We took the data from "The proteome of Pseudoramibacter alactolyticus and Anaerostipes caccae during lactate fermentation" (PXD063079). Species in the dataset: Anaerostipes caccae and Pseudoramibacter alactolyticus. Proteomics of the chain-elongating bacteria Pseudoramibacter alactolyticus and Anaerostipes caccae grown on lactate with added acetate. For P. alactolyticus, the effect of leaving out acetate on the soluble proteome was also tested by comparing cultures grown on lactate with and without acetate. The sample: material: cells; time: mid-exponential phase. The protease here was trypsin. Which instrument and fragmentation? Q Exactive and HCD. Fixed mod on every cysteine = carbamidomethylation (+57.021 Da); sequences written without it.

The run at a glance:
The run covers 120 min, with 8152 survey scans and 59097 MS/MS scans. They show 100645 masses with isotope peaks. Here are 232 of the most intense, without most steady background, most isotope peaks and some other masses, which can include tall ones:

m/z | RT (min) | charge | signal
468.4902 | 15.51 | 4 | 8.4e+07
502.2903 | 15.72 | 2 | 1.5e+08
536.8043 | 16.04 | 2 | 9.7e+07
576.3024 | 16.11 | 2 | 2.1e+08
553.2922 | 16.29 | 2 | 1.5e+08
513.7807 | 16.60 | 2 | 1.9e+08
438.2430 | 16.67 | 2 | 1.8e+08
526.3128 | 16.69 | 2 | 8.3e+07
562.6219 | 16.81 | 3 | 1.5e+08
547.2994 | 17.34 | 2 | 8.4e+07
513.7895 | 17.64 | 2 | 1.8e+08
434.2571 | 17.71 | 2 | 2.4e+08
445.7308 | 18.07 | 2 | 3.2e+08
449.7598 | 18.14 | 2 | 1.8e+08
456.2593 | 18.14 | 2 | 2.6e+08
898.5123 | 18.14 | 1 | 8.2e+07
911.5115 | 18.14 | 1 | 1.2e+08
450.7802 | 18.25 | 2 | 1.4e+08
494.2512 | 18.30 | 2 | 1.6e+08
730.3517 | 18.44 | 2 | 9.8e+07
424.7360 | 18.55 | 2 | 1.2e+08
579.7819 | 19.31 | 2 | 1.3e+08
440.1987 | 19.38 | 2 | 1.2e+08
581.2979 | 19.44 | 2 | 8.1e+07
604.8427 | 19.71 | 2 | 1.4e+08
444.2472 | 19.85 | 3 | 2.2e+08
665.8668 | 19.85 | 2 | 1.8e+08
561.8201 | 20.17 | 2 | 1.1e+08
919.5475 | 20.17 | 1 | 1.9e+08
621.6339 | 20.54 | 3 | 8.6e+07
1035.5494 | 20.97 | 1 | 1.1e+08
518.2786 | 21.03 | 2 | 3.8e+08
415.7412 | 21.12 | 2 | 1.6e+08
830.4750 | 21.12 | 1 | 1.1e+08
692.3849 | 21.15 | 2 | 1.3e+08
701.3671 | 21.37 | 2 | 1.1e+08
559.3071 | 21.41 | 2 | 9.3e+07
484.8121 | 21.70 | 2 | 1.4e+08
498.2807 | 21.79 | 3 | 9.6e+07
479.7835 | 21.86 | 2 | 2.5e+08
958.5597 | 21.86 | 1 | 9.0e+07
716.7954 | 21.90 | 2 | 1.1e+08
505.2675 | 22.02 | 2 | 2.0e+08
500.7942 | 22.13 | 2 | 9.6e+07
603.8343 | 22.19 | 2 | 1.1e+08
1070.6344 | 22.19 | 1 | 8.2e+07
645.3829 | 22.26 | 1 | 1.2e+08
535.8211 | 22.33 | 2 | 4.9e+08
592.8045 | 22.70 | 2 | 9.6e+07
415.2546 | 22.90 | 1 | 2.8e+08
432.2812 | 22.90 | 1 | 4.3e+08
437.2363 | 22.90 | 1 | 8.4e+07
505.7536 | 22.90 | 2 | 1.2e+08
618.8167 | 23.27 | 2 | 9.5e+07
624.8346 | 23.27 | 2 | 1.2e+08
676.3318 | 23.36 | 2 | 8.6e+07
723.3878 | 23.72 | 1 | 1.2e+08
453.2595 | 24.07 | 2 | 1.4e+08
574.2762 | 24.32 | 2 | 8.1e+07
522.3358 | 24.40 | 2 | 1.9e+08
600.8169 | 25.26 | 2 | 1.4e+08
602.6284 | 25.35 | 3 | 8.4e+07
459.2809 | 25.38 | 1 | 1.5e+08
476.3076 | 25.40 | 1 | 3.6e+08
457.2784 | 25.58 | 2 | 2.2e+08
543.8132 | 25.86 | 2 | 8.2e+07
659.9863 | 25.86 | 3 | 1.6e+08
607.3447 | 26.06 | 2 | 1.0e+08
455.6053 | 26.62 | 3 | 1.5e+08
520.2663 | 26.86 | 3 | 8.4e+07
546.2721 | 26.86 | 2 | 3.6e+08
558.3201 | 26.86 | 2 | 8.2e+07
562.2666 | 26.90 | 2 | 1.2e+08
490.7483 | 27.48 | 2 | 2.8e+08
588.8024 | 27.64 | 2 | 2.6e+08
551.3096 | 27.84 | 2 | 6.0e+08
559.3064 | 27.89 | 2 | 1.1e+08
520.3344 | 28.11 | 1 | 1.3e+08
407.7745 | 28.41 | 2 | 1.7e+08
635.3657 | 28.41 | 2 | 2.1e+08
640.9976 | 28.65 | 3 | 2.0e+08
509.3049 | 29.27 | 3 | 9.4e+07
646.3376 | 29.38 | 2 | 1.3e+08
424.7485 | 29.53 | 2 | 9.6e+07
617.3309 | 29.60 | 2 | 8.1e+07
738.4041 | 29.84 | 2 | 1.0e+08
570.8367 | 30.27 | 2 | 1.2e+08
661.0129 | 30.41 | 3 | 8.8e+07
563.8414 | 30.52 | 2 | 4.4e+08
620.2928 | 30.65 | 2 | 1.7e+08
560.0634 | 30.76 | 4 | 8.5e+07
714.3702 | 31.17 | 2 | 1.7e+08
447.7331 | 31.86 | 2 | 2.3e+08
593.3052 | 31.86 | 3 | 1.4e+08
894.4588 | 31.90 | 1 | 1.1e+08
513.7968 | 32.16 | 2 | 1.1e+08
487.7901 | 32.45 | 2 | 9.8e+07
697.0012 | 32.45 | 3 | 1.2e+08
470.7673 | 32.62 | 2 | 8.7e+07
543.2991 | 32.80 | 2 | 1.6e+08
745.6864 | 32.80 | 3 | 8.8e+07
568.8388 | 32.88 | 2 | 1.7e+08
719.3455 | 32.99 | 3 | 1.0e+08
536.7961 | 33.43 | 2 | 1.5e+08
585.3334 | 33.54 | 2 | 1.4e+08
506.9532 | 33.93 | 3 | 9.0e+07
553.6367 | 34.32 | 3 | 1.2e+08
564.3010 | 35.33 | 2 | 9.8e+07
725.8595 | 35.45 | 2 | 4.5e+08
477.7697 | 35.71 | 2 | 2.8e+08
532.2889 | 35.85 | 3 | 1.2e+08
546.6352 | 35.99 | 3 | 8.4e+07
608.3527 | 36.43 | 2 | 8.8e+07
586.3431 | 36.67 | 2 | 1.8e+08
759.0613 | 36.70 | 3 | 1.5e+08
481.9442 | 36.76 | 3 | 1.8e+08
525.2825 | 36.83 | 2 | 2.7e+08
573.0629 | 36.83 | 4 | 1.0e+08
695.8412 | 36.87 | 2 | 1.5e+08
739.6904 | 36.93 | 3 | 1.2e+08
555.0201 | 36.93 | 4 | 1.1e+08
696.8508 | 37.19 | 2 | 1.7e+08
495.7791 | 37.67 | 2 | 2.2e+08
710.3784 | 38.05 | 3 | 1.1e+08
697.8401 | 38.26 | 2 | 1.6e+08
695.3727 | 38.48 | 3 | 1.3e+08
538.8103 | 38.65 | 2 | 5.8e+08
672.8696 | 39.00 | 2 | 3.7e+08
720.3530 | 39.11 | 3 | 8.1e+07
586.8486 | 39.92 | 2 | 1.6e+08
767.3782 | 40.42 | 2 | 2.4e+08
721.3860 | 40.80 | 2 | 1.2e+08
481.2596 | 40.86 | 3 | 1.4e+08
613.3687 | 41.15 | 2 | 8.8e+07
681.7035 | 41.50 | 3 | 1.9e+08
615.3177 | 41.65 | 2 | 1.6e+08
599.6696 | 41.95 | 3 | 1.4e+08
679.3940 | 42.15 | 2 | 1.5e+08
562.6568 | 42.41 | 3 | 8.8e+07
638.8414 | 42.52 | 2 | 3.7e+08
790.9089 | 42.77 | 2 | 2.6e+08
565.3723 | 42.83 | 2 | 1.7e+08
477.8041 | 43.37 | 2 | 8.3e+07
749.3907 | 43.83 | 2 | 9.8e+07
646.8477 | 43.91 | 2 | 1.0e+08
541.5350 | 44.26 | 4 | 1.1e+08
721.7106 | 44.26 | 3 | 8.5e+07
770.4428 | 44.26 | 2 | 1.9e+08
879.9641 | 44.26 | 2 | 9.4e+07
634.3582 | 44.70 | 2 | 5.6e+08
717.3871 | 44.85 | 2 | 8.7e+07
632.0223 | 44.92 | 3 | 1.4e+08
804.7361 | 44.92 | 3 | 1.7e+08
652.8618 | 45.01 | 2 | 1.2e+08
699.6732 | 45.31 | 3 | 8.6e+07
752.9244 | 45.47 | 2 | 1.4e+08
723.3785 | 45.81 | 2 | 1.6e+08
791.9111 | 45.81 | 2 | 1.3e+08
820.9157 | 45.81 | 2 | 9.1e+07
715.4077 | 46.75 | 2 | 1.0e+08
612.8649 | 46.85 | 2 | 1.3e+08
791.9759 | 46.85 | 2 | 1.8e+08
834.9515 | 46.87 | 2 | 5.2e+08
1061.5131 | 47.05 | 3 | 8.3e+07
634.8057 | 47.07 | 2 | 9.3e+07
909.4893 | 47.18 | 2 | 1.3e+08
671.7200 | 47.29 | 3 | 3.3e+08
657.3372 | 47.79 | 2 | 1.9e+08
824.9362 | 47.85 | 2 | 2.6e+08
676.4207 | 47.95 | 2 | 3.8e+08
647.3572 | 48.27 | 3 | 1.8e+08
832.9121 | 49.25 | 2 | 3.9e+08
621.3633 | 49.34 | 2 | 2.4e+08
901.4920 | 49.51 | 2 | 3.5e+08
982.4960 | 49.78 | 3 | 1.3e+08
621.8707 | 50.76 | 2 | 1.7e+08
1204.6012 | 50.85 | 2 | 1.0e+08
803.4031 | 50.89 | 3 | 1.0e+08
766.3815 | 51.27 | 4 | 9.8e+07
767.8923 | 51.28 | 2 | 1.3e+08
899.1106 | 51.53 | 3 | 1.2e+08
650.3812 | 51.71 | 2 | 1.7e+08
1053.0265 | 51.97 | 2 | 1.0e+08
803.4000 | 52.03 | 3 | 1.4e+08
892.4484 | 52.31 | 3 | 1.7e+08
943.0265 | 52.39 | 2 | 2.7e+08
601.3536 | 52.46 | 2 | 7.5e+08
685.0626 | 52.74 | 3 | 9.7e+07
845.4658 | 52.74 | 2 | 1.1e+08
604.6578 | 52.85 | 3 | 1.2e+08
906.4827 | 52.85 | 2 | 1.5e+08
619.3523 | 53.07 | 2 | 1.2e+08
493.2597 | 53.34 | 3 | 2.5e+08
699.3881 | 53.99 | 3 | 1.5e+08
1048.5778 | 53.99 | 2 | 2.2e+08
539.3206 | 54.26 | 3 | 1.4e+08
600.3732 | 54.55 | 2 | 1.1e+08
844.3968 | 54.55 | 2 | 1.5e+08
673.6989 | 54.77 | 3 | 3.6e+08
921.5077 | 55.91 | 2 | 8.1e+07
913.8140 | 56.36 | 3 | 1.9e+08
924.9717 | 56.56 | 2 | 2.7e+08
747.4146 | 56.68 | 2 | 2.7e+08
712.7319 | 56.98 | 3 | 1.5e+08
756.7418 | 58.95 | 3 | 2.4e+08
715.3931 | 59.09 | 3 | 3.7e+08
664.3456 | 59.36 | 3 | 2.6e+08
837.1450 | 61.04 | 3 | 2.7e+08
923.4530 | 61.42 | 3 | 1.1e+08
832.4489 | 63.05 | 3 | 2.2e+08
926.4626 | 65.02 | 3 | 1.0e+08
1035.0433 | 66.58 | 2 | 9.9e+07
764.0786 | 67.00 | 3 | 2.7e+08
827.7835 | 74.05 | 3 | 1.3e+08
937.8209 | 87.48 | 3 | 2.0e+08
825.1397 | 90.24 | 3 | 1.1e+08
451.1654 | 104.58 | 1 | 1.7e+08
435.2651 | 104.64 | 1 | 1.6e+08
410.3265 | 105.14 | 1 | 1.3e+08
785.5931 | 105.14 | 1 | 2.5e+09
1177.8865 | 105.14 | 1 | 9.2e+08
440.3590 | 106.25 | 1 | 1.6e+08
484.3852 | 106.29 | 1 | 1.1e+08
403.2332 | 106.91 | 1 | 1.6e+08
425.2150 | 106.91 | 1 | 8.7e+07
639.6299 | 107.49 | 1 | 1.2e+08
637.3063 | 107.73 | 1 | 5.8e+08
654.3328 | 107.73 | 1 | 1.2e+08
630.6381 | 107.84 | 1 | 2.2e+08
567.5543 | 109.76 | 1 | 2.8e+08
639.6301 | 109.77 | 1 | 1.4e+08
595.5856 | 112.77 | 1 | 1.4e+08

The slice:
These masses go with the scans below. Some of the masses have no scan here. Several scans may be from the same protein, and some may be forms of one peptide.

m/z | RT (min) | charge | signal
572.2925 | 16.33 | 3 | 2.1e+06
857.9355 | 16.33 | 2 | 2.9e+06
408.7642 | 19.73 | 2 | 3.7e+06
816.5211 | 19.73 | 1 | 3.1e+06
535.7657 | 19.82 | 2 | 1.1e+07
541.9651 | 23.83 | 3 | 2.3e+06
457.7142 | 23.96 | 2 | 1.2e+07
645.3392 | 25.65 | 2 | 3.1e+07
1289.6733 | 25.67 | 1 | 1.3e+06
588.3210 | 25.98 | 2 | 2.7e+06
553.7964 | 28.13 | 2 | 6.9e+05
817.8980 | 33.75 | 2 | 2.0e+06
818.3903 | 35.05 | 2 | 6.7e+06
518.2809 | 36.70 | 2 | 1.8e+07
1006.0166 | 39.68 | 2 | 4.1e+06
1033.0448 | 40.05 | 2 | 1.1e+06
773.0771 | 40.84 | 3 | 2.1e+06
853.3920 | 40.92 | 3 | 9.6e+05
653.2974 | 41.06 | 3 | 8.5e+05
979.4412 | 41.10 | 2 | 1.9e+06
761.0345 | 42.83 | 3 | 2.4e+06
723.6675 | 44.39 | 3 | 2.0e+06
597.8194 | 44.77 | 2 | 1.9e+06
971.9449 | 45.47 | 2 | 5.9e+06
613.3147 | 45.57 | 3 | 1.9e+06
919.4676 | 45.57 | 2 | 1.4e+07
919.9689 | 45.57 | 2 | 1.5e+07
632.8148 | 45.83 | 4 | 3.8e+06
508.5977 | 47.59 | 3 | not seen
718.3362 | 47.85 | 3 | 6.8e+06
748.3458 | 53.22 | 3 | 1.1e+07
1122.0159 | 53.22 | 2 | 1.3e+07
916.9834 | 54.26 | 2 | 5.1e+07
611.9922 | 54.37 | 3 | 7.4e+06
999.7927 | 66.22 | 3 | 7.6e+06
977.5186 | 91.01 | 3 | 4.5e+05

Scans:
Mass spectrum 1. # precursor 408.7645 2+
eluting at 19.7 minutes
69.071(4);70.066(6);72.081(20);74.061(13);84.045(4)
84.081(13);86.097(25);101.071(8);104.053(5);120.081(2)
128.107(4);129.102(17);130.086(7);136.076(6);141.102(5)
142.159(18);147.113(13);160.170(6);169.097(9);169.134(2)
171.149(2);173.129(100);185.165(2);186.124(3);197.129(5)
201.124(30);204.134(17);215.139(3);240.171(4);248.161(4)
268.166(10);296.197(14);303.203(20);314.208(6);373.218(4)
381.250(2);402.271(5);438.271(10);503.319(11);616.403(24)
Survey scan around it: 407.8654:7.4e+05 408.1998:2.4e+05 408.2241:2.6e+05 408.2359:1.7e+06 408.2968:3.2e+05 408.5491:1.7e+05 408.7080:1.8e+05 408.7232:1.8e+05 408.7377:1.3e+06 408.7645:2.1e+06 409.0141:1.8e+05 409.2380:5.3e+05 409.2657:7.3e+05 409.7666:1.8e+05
Fragment assignments:
a2: 173.129
b2: 201.124
L/I immonium: 86.097
y6: 616.403
V immonium: 72.081
y3: 303.203
y1-H2O: 129.102
y2: 204.134
b3-H2O: 296.197
K-NH3 immonium: 84.081
a1: 74.061
y1: 147.113
y5: 503.319
y1-NH3: 130.086
b3: 314.208
y4: 402.271
int IT-H2O: 197.129
int IT: 215.139
y2-H2O: 186.124
Best hit: TVITVVGK, confident

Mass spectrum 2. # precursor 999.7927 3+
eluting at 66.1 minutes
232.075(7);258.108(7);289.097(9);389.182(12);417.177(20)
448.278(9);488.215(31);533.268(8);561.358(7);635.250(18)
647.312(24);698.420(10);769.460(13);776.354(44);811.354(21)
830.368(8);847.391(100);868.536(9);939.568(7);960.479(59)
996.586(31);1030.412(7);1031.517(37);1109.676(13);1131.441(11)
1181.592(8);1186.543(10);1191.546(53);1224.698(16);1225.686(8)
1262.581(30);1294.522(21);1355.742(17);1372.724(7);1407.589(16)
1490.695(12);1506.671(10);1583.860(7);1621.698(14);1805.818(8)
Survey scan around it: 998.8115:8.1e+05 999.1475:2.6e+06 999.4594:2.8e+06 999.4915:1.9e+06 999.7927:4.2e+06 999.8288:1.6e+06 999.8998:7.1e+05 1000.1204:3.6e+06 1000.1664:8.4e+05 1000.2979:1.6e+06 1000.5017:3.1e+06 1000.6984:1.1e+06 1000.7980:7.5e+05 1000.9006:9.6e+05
Fragment assignments:
y7: 847.391
y8: 960.479
y10: 1191.546
y6: 776.354
y9: 1031.517
y11: 1262.581
y5: 647.312
b15(2+): 811.354
b12: 1294.522
b15: 1621.698
y13: 1490.695
b14: 1506.671
b3: 289.097
y4: 533.268
y7-NH3: 830.368
b17: 1805.818
b10: 1030.412
int CA: 232.075
int QE: 258.108
Best hit: GCAFEADAHATYIVDLACAIAENTQER selected as M+1, confident

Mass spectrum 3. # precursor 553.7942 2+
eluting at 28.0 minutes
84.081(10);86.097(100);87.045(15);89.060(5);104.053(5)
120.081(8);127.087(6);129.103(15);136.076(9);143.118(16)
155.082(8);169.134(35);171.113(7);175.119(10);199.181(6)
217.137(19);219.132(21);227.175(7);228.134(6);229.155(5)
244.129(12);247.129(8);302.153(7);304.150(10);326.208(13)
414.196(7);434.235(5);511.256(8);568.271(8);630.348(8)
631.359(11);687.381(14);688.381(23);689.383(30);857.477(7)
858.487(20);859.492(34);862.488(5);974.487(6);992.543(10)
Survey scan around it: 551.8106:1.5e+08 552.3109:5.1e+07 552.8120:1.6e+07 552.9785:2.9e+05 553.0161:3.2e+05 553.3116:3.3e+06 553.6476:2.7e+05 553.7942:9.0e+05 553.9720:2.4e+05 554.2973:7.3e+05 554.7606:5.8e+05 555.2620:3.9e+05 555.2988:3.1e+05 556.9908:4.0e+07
Fragment assignments: nothing assigned
Best hit: unknown

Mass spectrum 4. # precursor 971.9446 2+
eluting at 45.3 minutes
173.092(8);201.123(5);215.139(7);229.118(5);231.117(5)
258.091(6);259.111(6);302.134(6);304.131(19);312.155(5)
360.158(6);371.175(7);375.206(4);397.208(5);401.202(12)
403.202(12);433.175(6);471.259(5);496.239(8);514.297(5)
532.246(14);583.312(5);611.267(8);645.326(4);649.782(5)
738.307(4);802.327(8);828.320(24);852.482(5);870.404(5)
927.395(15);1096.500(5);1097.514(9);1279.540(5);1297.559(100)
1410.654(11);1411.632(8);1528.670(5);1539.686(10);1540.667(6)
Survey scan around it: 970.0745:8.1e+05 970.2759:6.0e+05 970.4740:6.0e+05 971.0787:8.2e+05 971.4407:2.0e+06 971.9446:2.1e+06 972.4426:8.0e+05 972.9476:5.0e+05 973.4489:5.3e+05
Fragment assignments:
y11: 1297.559
y7: 828.320
b3: 304.131
y8: 927.395
b5: 532.246
b4: 403.202
y12: 1410.654
y13: 1539.686
y5: 611.267
y4: 496.239
b2: 173.092
int IPC: 371.175
int MVE: 360.158
int PC: 258.091
int VE: 229.118
y11-H2O: 1279.540
int MV: 231.117
int VE-CO: 201.123
a4: 375.206
b6: 645.326
Best hit: TAMVEIPCIVGCN[+0.9840]GYEK selected as M+1, likely

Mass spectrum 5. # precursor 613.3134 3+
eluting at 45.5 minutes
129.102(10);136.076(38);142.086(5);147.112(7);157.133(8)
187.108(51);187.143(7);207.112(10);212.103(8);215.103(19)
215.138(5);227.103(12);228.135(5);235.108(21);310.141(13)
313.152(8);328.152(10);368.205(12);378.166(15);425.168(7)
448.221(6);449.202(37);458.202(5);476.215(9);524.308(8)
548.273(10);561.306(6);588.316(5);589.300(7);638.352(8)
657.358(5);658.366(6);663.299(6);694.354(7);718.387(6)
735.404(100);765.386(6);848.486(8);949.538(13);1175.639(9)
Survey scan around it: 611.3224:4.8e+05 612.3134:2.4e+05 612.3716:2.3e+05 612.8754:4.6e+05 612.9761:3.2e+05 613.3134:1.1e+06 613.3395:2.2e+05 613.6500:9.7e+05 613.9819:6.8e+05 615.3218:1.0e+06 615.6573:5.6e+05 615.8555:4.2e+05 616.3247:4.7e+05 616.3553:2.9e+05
Fragment assignments:
y6: 735.404
a2: 187.108
Y immonium: 136.076
b4: 449.202
int YA: 235.108
b2: 215.103
b3: 378.166
y8: 949.538
int PET-H2O: 310.141
y6(2+): 368.205
int PE: 227.103
int PET: 328.152
int YA-CO: 207.112
y1-H2O: 129.102
b5: 548.273
int PNTY: 476.215
y10: 1175.639
int PNT: 313.152
y5: 638.352
y4: 524.308
int PN: 212.103
y7: 848.486
int PNTYL: 589.300
y1: 147.112
int TI-CO: 187.143
b6: 663.299
y10(2+): 588.316
int TI: 215.138
Best hit: DVYAVDPETIPNTYLK, confident

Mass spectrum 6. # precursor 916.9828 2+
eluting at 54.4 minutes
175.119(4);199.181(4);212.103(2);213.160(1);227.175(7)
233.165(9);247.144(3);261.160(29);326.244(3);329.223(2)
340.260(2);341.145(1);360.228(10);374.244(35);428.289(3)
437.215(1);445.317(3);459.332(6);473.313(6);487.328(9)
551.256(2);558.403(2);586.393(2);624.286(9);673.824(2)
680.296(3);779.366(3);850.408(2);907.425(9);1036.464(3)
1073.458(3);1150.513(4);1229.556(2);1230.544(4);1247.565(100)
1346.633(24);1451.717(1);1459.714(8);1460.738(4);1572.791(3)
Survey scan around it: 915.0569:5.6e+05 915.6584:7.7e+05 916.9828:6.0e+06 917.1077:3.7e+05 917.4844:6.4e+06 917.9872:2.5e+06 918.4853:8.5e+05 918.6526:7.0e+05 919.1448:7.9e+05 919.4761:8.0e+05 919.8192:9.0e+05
Fragment assignments:
y11: 1247.565
b3: 374.244
b2: 261.160
y12: 1346.633
a2: 233.165
y8: 907.425
b4: 487.328
y11(2+): 624.286
y13: 1459.714
int LL: 227.175
a4: 459.332
int LL-CO: 199.181
y11-NH3: 1230.544
y1: 175.119
y10: 1150.513
int LIV: 326.244
y9: 1036.464
y5: 680.296
y6: 779.366
y14: 1572.791
y4: 551.256
int LLI: 340.260
b5: 586.393
y12(2+): 673.824
a5: 558.403
int PN: 212.103
y7: 850.408
y11-H2O: 1229.556
y3: 437.215
int IV: 213.160
int PNE: 341.145
Best hit: FLLIVPNEGAVENFDR, confident

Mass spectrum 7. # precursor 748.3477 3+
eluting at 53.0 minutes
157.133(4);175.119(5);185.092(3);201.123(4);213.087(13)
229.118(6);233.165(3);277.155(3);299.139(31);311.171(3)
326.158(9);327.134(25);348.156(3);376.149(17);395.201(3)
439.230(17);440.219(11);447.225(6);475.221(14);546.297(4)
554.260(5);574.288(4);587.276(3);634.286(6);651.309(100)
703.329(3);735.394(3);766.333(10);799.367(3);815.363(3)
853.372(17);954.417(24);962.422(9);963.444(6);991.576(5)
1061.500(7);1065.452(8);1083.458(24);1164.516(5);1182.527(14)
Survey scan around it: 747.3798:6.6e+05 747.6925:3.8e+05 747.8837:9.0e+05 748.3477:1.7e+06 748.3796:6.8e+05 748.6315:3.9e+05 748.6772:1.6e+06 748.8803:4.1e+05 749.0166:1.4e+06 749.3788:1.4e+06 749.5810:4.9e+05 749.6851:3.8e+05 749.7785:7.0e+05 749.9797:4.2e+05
Fragment assignments:
y5: 651.309
a2: 299.139
b2: 327.134
y8: 954.417
y9: 1083.458
y7: 853.372
int PDY: 376.149
y3: 439.230
y10: 1182.527
int PDYV: 475.221
int PD: 213.087
b3: 440.219
y6: 766.333
b7: 962.422
y5(2+): 326.158
y9-H2O: 1065.452
b8: 1061.500
int VE: 229.118
y5-NH3: 634.286
y10-H2O: 1164.516
y1: 175.119
y4: 554.260
int VE-CO: 201.123
int PDYVV: 574.288
b6: 799.367
int PDYVVE: 703.329
int YL: 277.155
int PD-CO: 185.092
Best hit: YYLFPDYVVETSDPDYTR, confident

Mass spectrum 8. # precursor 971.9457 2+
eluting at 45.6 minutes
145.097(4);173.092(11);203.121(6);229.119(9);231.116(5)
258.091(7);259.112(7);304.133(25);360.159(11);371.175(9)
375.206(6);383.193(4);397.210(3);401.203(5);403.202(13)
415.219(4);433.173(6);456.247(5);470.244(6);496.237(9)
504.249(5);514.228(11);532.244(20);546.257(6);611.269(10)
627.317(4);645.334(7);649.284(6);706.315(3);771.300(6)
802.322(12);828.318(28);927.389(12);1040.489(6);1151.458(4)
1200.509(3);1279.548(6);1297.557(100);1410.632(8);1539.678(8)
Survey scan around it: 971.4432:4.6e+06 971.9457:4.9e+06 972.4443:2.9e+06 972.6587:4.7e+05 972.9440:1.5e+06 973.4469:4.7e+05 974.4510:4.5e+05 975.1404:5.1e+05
Fragment assignments:
y11: 1297.557
y7: 828.318
b3: 304.133
b5: 532.244
b4: 403.202
y8: 927.389
b2: 173.092
b5-H2O: 514.228
int MVE: 360.159
y5: 611.269
y4: 496.237
int IPC: 371.175
int VE: 229.119
y13: 1539.678
y12: 1410.632
int PC: 258.091
b6: 645.334
int MV-CO: 203.121
y11-H2O: 1279.548
int PCIV: 470.244
y11(2+): 649.284
y6: 771.300
a4: 375.206
int MV: 231.116
a5: 504.249
a2: 145.097
b6-H2O: 627.317
y10: 1200.509
Best hit: TAMVEIPCIVGCN[+0.9840]GYEK selected as M+1, likely

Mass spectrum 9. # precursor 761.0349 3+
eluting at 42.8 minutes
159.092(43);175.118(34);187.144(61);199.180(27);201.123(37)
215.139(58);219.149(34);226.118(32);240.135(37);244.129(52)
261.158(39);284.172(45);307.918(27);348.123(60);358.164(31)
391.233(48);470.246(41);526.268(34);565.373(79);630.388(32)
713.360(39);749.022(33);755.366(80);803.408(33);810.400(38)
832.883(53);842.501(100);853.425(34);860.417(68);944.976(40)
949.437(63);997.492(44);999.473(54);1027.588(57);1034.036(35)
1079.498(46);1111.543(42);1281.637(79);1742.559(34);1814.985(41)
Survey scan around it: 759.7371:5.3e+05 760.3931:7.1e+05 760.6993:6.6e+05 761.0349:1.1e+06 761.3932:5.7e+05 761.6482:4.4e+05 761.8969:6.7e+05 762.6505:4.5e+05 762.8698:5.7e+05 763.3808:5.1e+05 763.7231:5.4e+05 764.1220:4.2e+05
Fragment assignments:
y10: 1281.637
y6: 860.417
b8: 999.473
y13(2+): 832.883
y2: 284.172
y7: 997.492
W immonium: 159.092
y8: 1111.543
y3: 470.246
y5: 713.360
b2-H2O: 240.135
Best hit: KEMQVGYYGLNHFGWWHK selected as M+1, probable

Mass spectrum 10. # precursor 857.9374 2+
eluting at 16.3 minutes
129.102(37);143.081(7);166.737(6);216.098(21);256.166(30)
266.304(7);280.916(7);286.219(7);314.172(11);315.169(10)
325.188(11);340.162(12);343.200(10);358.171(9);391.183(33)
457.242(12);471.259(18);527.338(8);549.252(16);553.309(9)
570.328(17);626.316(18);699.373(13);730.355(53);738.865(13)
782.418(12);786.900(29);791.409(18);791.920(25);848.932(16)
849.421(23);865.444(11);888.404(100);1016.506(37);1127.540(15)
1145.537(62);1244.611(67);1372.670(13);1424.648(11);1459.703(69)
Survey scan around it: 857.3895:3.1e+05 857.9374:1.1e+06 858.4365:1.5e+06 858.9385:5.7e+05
Fragment assignments:
y8: 888.404
y13: 1459.703
y11: 1244.611
y10: 1145.537
y13(2+): 730.355
y9: 1016.506
y3: 391.183
b3: 256.166
y14(2+): 786.900
parent-NH3(2+): 849.421
int SQ: 216.098
b15(2+): 791.409
b5: 471.259
b6: 570.328
y5: 549.252
parent-H2O(2+): 848.932
y10-H2O: 1127.540
y12: 1372.670
b7: 699.373
int PNQ: 340.162
b15-H2O(2+): 782.418
b4-H2O: 325.188
b4: 343.200
int SQV: 315.169
b6-NH3: 553.309
b2: 143.081
Best hit: AAISQVEKPNQGTKED, confident

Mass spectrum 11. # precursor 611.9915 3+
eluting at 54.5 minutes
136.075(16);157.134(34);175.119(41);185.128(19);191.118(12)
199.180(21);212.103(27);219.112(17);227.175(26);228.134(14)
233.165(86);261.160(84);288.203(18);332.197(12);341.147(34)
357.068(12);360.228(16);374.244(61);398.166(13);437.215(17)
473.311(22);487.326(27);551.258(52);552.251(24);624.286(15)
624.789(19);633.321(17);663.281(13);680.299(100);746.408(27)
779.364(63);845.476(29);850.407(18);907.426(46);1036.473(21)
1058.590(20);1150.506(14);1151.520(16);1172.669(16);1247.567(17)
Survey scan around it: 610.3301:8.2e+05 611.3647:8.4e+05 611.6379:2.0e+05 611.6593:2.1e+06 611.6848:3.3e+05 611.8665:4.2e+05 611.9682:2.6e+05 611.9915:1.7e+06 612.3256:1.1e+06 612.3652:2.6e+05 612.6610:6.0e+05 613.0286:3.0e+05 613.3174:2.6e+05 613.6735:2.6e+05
Fragment assignments:
y5: 680.299
a2: 233.165
b2: 261.160
y6: 779.364
b3: 374.244
y4: 551.258
y8: 907.426
y1: 175.119
int PNE: 341.147
b4: 487.326
int PN: 212.103
int LL: 227.175
int LL-CO: 199.180
y9: 1036.473
y11(2+) 13C: 624.789
y7: 850.407
y3(2+): 219.112
y3: 437.215
y11: 1247.567
y11(2+): 624.286
int GAV: 228.134
y10: 1150.506
int PNEG: 398.166
Best hit: FLLIVPNEGAVENFDR selected as M+1, confident

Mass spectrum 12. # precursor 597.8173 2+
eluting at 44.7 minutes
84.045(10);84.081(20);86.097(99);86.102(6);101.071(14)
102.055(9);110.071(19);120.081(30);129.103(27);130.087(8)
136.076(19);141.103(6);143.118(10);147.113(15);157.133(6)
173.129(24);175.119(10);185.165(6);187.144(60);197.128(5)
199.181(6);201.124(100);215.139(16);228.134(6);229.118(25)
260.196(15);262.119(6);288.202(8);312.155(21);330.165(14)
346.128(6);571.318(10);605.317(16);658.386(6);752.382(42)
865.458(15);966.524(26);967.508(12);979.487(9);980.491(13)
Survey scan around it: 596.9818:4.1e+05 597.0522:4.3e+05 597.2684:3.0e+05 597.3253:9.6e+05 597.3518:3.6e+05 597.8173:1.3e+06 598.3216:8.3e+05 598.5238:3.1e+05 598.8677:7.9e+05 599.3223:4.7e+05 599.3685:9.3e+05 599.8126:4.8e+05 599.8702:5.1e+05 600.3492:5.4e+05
Fragment assignments:
a2: 201.124
L/I immonium: 86.097
int IT-CO: 187.144
y6: 752.382
F immonium: 120.081
y1-H2O: 129.103
b2: 229.118
b3-H2O: 312.155
K-NH3 immonium: 84.081
int IT: 215.139
y5: 605.317
y7: 865.458
y1: 147.113
y2: 260.196
b3: 330.165
E-H2O immonium: 84.045
E immonium: 102.055
y1-NH3: 130.087
int IT-H2O: 197.128
Best hit: DITIFSEELK, confident

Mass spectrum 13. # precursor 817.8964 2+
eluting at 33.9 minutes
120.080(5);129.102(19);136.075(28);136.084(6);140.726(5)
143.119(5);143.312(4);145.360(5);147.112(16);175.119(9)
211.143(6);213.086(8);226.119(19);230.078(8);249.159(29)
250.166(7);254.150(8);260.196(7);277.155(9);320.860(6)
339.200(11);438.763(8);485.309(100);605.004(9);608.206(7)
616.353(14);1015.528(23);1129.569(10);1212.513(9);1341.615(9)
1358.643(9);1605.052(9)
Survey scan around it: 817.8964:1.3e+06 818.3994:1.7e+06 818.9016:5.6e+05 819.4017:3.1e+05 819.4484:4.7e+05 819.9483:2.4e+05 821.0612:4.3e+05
Fragment assignments:
y4: 485.309
a2: 249.159
Y immonium: 136.075
y9: 1015.528
y1-H2O: 129.102
int PQ: 226.119
y1: 147.112
y5: 616.353
y10: 1129.569
y12: 1358.643
y12-NH3: 1341.615
b2: 277.155
int DN: 230.078
y2: 260.196
Best hit: IYDNNGNDLMPQIK, confident

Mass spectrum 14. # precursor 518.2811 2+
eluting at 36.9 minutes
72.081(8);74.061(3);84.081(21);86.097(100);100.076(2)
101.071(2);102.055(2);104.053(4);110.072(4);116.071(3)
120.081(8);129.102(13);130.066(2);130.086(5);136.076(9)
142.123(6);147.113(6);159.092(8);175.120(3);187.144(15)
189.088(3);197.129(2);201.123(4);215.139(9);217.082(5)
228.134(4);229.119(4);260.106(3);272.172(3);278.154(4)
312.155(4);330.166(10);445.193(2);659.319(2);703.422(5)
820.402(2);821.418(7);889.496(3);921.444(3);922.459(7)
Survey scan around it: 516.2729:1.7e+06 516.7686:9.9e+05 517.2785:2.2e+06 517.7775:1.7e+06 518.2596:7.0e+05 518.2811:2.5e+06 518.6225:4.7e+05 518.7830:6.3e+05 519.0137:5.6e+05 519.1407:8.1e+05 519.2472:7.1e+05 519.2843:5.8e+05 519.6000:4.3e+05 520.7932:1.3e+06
Fragment assignments:
L/I immonium: 86.097
a2: 187.144
b3: 330.166
b2: 215.139
y8: 922.459
y7: 821.418
int TD: 217.082
b3-H2O: 312.155
M immonium: 104.053
T immonium: 74.061
y1: 175.120
int TD-CO: 189.088
b2-H2O: 197.129
Best hit: ITDM[+15.9949]GTILR, possible

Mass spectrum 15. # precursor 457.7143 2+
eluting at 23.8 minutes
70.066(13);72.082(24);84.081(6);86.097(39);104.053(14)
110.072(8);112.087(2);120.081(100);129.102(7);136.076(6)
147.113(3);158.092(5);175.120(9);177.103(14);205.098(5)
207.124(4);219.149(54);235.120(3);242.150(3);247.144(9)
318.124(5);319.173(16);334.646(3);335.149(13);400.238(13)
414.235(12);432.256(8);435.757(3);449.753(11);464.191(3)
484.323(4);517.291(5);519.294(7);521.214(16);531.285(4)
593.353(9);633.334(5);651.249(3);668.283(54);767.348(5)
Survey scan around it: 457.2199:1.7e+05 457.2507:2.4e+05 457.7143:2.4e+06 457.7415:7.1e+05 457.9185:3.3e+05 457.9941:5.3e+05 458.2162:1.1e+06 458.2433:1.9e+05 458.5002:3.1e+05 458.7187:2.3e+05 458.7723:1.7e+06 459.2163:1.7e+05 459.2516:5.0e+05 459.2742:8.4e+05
Fragment assignments:
F immonium: 120.081
a2: 219.149
y5: 668.283
V immonium: 72.082
y4: 521.214
int FG-CO: 177.103
y2: 335.149
y1: 175.120
b2: 247.144
y6: 767.348
int FG: 205.098
y1-NH3: 158.092
y2-NH3: 318.124
y5-NH3: 651.249
y5(2+): 334.646
y3: 464.191
R-NH3 immonium: 112.087
Best hit: FVFGECR, confident

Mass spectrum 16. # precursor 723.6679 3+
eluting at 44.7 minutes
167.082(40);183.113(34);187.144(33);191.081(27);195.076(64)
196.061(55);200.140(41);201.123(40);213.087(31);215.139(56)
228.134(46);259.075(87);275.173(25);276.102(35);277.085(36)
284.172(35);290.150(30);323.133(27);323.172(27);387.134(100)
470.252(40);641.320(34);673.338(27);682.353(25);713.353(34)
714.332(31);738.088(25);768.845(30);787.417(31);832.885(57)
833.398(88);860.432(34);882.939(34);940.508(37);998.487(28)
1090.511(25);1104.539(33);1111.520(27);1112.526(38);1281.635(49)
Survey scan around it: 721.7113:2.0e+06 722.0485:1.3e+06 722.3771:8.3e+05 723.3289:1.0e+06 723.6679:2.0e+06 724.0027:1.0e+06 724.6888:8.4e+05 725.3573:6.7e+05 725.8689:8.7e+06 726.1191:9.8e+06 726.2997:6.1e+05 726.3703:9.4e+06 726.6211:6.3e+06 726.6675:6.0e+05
Fragment assignments:
b3-H2O: 387.134
b2-H2O: 259.075
y13(2+): 832.885
y10: 1281.635
y3: 470.252
y8 13C: 1112.526
b2: 277.085
y2: 284.172
y10(2+): 641.320
y6: 860.432
y5: 713.353
y11-NH3(2+): 714.332
b2-CH4SO: 213.087
y8: 1111.520
Best hit: EM[+15.9949]QVGYYGLNHFGWWHK selected as M+1, confident

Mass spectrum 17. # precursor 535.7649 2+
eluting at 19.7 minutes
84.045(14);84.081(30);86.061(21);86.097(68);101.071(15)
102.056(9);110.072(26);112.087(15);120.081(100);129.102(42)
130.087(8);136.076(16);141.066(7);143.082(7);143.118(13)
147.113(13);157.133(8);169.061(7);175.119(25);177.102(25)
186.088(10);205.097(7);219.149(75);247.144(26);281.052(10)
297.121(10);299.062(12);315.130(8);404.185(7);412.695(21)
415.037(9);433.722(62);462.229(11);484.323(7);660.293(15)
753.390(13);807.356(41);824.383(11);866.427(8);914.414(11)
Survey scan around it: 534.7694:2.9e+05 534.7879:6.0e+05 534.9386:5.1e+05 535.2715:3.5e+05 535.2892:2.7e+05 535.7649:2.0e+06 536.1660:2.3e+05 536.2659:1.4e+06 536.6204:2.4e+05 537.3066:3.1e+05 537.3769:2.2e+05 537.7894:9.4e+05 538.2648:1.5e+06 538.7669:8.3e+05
Fragment assignments:
F immonium: 120.081
a2: 219.149
y6-NH3: 807.356
b2: 247.144
y1: 175.119
y6(2+): 412.695
R-NH3 immonium: 112.087
y5-NH3: 660.293
E-H2O immonium: 84.045
y6: 824.383
y7(2+): 462.229
E immonium: 102.056
y6-NH3(2+): 404.185
Best hit: FVFGECRR, possible

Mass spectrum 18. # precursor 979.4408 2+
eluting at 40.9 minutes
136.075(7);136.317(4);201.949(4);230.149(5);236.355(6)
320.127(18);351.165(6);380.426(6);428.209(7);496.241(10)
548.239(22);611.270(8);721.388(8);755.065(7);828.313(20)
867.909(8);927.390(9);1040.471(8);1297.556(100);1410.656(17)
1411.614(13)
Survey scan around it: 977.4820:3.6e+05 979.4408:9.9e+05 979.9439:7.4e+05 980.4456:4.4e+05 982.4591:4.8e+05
Fragment assignments:
y11: 1297.556
b5: 548.239
y7: 828.313
b3: 320.127
y12: 1410.656
y4: 496.241
y8: 927.390
y5: 611.270
y9: 1040.471
Y immonium: 136.075
Best hit: TAM[+15.9949]VEIPCIVGCN[+0.9840]GYEK, confident

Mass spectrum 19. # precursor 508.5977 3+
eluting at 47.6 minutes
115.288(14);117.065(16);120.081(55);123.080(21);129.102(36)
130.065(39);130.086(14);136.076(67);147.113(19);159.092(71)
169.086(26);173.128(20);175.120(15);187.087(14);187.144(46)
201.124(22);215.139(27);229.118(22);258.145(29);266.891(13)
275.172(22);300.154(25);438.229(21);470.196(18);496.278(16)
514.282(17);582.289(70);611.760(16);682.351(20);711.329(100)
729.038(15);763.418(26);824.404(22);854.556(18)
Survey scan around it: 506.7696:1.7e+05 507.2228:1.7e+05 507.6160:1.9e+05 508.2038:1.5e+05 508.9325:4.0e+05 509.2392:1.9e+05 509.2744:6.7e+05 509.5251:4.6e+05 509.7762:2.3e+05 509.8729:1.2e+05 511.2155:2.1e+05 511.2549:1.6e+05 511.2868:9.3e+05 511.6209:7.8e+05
Fragment assignments:
y6: 711.329
W immonium: 159.092
y5: 582.289
Y immonium: 136.076
a2: 187.144
y1-H2O: 129.102
y2-NH3: 258.145
b2: 215.139
int VEA: 300.154
int TV: 201.124
y2: 275.172
y7: 824.404
int VE: 229.118
y3: 438.229
int TV-CO: 173.128
b6-H2O: 682.351
y1: 147.113
b5: 514.282
b5-H2O: 496.278
y1-NH3: 130.086
Best hit: LTVEAWIEGSYQK, confident

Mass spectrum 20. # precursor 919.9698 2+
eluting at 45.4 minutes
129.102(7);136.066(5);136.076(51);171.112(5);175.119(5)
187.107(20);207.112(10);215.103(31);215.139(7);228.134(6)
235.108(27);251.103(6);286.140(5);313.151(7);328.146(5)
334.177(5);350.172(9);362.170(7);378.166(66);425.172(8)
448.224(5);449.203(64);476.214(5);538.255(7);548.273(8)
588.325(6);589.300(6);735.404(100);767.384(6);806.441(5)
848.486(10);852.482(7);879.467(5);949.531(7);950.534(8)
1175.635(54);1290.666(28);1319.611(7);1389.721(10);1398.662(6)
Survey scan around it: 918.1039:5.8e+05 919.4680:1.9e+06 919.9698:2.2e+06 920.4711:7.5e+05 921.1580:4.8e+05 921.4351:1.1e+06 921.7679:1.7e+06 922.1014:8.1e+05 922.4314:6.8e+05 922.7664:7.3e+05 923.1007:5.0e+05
Fragment assignments:
y6: 735.404
b3: 378.166
b4: 449.203
y10: 1175.635
Y immonium: 136.076
b2: 215.103
y11: 1290.666
int YA: 235.108
a2: 187.107
y7: 848.486
int YA-CO: 207.112
y12: 1389.721
a3: 350.172
b5: 548.273
y8 13C: 950.534
int TI: 215.139
y8: 949.531
int PNT: 313.151
y1-H2O: 129.102
b13-NH3: 1398.662
y10(2+): 588.325
int PNTYL: 589.300
int PNTY: 476.214
int AVD: 286.140
int AV: 171.112
int VYA: 334.177
Best hit: DVYAVDPETIPNTYLK selected as M+1, confident

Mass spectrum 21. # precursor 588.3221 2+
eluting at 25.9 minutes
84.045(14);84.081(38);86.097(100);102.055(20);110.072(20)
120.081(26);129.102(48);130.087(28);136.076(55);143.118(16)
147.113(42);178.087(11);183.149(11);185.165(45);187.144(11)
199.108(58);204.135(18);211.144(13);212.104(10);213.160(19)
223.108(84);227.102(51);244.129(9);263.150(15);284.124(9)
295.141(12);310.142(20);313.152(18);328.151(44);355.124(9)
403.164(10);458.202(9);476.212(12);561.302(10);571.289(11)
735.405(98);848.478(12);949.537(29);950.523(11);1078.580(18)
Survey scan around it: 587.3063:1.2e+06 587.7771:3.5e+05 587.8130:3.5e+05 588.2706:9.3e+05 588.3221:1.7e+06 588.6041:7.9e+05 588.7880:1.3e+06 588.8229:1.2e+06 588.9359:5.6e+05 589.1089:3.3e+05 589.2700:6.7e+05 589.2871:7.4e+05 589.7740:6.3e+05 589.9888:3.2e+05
Compared with scan 5, this peptide measures about 662.29 Da lighter. The peaks in common include that scan's y1, y6 and y8.
Fragment assignments:
L/I immonium: 86.097
y6: 735.405
a2: 199.108
Y immonium: 136.076
b2: 227.102
y1-H2O: 129.102
b3: 328.151
y1: 147.113
K-NH3 immonium: 84.081
y8: 949.537
y1-NH3: 130.087
b3-H2O: 310.142
E immonium: 102.055
y9: 1078.580
int PNT: 313.152
E-H2O immonium: 84.045
int IP: 211.144
int PNT-H2O: 295.141
int PNTY: 476.212
int IP-CO: 183.149
int PN: 212.104
Best hit: PETIPNTYLK, confident

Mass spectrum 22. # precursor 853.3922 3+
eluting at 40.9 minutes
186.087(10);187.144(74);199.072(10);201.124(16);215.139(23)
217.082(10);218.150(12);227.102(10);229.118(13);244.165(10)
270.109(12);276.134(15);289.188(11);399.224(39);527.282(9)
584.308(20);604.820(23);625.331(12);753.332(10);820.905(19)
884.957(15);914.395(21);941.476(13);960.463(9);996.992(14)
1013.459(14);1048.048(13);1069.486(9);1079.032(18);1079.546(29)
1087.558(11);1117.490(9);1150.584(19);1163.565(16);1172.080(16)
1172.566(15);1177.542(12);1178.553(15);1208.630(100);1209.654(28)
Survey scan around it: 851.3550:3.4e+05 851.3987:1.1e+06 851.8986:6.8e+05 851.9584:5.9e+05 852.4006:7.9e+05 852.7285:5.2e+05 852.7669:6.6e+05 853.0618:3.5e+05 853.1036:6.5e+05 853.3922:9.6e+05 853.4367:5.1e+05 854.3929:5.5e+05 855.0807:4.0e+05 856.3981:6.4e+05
Fragment assignments: nothing assigned
Best hit: none found

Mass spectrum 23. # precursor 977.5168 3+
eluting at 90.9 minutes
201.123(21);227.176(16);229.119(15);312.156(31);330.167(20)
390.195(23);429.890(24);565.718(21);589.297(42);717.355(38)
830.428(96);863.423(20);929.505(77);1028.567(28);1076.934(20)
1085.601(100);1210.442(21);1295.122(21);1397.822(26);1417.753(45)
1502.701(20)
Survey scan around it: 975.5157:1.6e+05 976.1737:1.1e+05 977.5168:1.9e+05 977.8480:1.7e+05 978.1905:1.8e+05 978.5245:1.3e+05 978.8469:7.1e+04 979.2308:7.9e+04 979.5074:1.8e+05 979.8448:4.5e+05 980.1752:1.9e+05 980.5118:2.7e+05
Fragment assignments:
y10: 1085.601
y7: 830.428
y8: 929.505
b12: 1417.753
y5: 589.297
y6: 717.355
b3-H2O: 312.156
y9: 1028.567
y3: 390.195
a2: 201.123
b3: 330.167
b2: 229.119
Best hit: DITIFSEELKQIGEELGVVIQAQNEK, probable

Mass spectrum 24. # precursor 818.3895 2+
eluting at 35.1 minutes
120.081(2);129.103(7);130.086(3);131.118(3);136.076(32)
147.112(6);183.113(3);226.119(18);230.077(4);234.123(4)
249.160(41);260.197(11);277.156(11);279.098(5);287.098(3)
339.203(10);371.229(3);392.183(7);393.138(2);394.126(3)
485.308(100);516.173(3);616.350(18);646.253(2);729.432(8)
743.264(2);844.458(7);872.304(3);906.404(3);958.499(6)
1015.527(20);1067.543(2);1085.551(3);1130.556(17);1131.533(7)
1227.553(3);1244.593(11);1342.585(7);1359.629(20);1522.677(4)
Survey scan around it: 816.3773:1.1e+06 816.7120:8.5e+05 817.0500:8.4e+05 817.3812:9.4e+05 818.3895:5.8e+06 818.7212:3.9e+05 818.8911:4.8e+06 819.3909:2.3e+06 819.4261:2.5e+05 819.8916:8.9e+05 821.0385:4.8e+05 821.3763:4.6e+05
Compared with scan 13, the neutral mass is about 0.99 Da heavier. Shared peaks include scan 13's b2, y1, y2, y4, y5 and y9. Shifted by that mass: that scan's y10 to 1130.556, y12 to 1359.629.
Fragment assignments:
y4: 485.308
a2: 249.160
Y immonium: 136.076
y12: 1359.629
y9: 1015.527
y5: 616.350
int PQ: 226.119
y10: 1130.556
y11: 1244.593
b2: 277.156
y2: 260.197
int PQI: 339.203
y6: 729.432
y7: 844.458
y1-H2O: 129.103
y12-NH3: 1342.585
b3: 392.183
y8: 958.499
y1: 147.112
int YD: 279.098
int DN: 230.077
y13: 1522.677
y1-NH3: 130.086
y11-NH3: 1227.553
y3-NH3: 371.229
int NN[+0.9840]G: 287.098
int YDN: 393.138
Best hit: IYDNN[+0.9840]GNDLMPQIK, confident

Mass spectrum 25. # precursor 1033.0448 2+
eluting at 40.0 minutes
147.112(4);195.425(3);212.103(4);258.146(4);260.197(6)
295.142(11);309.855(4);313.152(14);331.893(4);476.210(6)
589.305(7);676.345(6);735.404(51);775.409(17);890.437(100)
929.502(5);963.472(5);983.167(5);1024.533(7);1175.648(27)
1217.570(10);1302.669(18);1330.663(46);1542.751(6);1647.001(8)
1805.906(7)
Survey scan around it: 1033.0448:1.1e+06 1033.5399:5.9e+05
Against scan 5, the neutral mass is about 227.16 Da heavier. Recurring here: that scan's y1, y6 and y10. Moved by the same mass: scan 5's b4 to 676.345 (b6 here), b6 to 890.437 (b8 here).
Fragment assignments:
b8: 890.437
y6: 735.404
b12: 1330.663
y10: 1175.648
a12: 1302.669
b7: 775.409
int PNT: 313.152
int PNT-H2O: 295.142
b11: 1217.570
parent-NH3(2+): 1024.533
y2: 260.197
b6: 676.345
y1: 147.112
int PN: 212.103
Best hit: ARDVYAVDPETIPNTYLK, probable

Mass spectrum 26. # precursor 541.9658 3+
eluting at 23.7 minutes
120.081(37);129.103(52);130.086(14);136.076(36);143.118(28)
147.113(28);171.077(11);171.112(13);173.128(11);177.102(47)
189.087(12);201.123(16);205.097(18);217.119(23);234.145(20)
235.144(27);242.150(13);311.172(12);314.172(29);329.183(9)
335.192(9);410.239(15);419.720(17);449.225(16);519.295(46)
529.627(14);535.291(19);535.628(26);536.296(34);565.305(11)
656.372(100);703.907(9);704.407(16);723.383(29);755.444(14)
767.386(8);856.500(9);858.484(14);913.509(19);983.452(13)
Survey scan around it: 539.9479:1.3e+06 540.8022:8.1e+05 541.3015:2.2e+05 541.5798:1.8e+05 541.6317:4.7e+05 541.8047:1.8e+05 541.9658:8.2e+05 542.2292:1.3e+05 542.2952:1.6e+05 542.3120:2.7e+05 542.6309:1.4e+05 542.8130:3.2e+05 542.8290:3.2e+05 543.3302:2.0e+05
Fragment assignments: nothing assigned
Best hit: unassigned

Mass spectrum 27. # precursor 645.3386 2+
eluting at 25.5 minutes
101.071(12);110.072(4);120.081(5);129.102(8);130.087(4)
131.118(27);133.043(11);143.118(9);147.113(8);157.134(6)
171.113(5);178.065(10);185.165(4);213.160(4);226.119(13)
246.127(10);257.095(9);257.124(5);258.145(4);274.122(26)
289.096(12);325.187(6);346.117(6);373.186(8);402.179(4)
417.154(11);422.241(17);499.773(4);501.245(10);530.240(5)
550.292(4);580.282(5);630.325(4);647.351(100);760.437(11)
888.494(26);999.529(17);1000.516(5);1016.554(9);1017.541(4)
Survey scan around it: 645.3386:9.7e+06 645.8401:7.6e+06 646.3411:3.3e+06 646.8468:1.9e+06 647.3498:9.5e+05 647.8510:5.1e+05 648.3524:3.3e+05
Fragment assignments:
y5: 647.351
y8: 888.494
b2: 274.122
y9-NH3: 999.529
y3: 422.241
int PQ: 226.119
int CQ: 289.096
Q immonium: 101.071
C(cam) immonium: 133.043
y6: 760.437
int CQGA: 417.154
a2: 246.127
int PQFQ: 501.245
y9: 1016.554
int PQF: 373.186
y1: 147.113
y1-H2O: 129.102
int CQG: 346.117
b5: 530.240
F immonium: 120.081
y10-NH3(2+): 580.282
int QGA: 257.124
b3: 402.179
y5-NH3: 630.325
y1-NH3: 130.087
y2-NH3: 258.145
Best hit: ICQGAIPQFQK, confident

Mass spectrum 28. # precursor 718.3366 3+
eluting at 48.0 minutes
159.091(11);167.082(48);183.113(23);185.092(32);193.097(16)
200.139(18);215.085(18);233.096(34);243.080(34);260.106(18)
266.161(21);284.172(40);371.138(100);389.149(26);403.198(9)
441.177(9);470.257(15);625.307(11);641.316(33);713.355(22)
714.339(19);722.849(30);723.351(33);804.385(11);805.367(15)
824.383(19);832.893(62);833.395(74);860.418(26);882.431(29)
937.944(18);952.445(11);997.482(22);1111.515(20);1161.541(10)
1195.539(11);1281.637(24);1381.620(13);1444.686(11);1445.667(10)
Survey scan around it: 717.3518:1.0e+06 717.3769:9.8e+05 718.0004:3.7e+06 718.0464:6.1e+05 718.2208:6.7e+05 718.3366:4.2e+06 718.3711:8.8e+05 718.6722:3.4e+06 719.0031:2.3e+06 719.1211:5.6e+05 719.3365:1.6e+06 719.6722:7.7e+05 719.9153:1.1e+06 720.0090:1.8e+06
Fragment assignments:
b3-H2O: 371.138
y13(2+) 13C: 833.395
y13(2+): 832.893
y2: 284.172
b2-H2O: 243.080
a2: 233.096
y11(2+) 13C: 723.351
y10(2+): 641.316
y11(2+): 722.849
y14(2+): 882.431
b3: 389.149
y6: 860.418
y10: 1281.637
y7: 997.482
y5: 713.355
y2-H2O: 266.161
y8: 1111.515
y13-NH3(2+): 824.383
y11-NH3(2+): 714.339
y15-NH3(2+): 937.944
int MQ: 260.106
y3: 470.257
y11: 1444.686
W immonium: 159.091
y12(2+): 804.385
int GYYG: 441.177
Best hit: EMQVGYYGLNHFGWWHK selected as M+1, confident

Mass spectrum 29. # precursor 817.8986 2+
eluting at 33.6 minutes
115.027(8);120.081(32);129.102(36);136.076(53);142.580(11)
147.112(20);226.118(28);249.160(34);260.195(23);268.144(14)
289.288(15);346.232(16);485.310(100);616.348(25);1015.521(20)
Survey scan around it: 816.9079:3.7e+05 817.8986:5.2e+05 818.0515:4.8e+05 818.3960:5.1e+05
The same precursor as scan 13 and at about the same time. Shared peaks include that scan's y1, y2, y4, y5 and y9.
Fragment assignments:
y4: 485.310
Y immonium: 136.076
y1-H2O: 129.102
a2: 249.160
int PQ: 226.118
y5: 616.348
y2: 260.195
y9: 1015.521
y1: 147.112
Best hit: IYDNNGNDLMPQIK, probable

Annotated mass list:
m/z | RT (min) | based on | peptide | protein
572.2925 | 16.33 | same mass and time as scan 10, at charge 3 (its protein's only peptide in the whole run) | AAISQVEKPNQGTKED | yajC (rests on one peptide)
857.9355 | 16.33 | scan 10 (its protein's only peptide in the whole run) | AAISQVEKPNQGTKED | yajC (rests on one peptide)
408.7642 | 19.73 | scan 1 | TVITVVGK | UPF0237 protein ANACAC_01813 (B0ME20)
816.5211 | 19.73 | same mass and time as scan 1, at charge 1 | TVITVVGK | UPF0237 protein ANACAC_01813 (B0ME20)
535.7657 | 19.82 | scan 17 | FVFGECRR (only a guess) | malH, if the peptide is right
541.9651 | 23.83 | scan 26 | unknown | -
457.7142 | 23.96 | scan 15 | FVFGECR | malH
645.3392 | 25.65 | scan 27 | ICQGAIPQFQK | malH
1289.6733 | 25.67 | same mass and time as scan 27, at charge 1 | ICQGAIPQFQK | malH
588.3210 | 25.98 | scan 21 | PETIPNTYLK | malH
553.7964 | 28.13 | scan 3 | unknown | -
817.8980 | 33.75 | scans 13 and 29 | IYDNNGNDLMPQIK | malH
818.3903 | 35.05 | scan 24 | IYDNN[+0.9840]GNDLMPQIK | malH
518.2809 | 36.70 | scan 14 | ITDM[+15.9949]GTILR (uncertain) | Ketose-bisphosphate aldolase (B0MCS4), if the peptide is right
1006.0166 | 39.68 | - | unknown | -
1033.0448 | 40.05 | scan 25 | ARDVYAVDPETIPNTYLK | malH
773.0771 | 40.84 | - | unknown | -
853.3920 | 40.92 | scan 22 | unknown | -
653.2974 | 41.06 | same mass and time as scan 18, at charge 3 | TAM[+15.9949]VEIPCIVGCN[+0.9840]GYEK | malH
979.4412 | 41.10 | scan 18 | TAM[+15.9949]VEIPCIVGCN[+0.9840]GYEK | malH
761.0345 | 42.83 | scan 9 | KEMQVGYYGLNHFGWWHK selected as M+1 | malH
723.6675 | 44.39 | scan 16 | EM[+15.9949]QVGYYGLNHFGWWHK selected as M+1 | malH
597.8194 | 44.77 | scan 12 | DITIFSEELK | UPF0237 protein ANACAC_01813 (B0ME20)
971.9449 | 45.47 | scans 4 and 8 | TAMVEIPCIVGCN[+0.9840]GYEK selected as M+1 (uncertain) | malH, if the peptide is right
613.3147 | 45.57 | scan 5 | DVYAVDPETIPNTYLK | malH
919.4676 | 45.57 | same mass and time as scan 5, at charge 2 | DVYAVDPETIPNTYLK | malH
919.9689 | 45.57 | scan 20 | DVYAVDPETIPNTYLK selected as M+1 | malH
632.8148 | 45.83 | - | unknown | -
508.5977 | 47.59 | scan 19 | LTVEAWIEGSYQK | malH
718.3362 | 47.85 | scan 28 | EMQVGYYGLNHFGWWHK selected as M+1 | malH
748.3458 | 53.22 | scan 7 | YYLFPDYVVETSDPDYTR | malH
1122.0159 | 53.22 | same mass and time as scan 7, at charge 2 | YYLFPDYVVETSDPDYTR | malH
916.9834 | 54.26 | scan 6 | FLLIVPNEGAVENFDR | malH
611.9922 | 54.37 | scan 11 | FLLIVPNEGAVENFDR selected as M+1 | malH
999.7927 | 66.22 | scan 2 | GCAFEADAHATYIVDLACAIAENTQER selected as M+1 | malH
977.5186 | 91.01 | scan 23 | DITIFSEELKQIGEELGVVIQAQNEK | UPF0237 protein ANACAC_01813 (B0ME20)

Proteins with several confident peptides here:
- Scans 1, 12 and 23: 3 peptides of UPF0237 protein ANACAC_01813 (ANACAC_01813, B0ME20, Anaerostipes caccae). These scans cover residues 4-11 and 57-82 of its 90 residues.
- Scans 2, 5, 6, 7, 9, 11, 13, 15, 16, 18, 19, 20, 21, 24, 25, 27, 28 and 29: 13 peptides of Maltose-6'-phosphate glucosidase MalH (malH, B0MHY0, Anaerostipes caccae). These scans cover residues 214-245, 275-310, 321-327, 337-407 and 419-431 of its 467 residues. Scans 4, 8 and 17 may belong here too.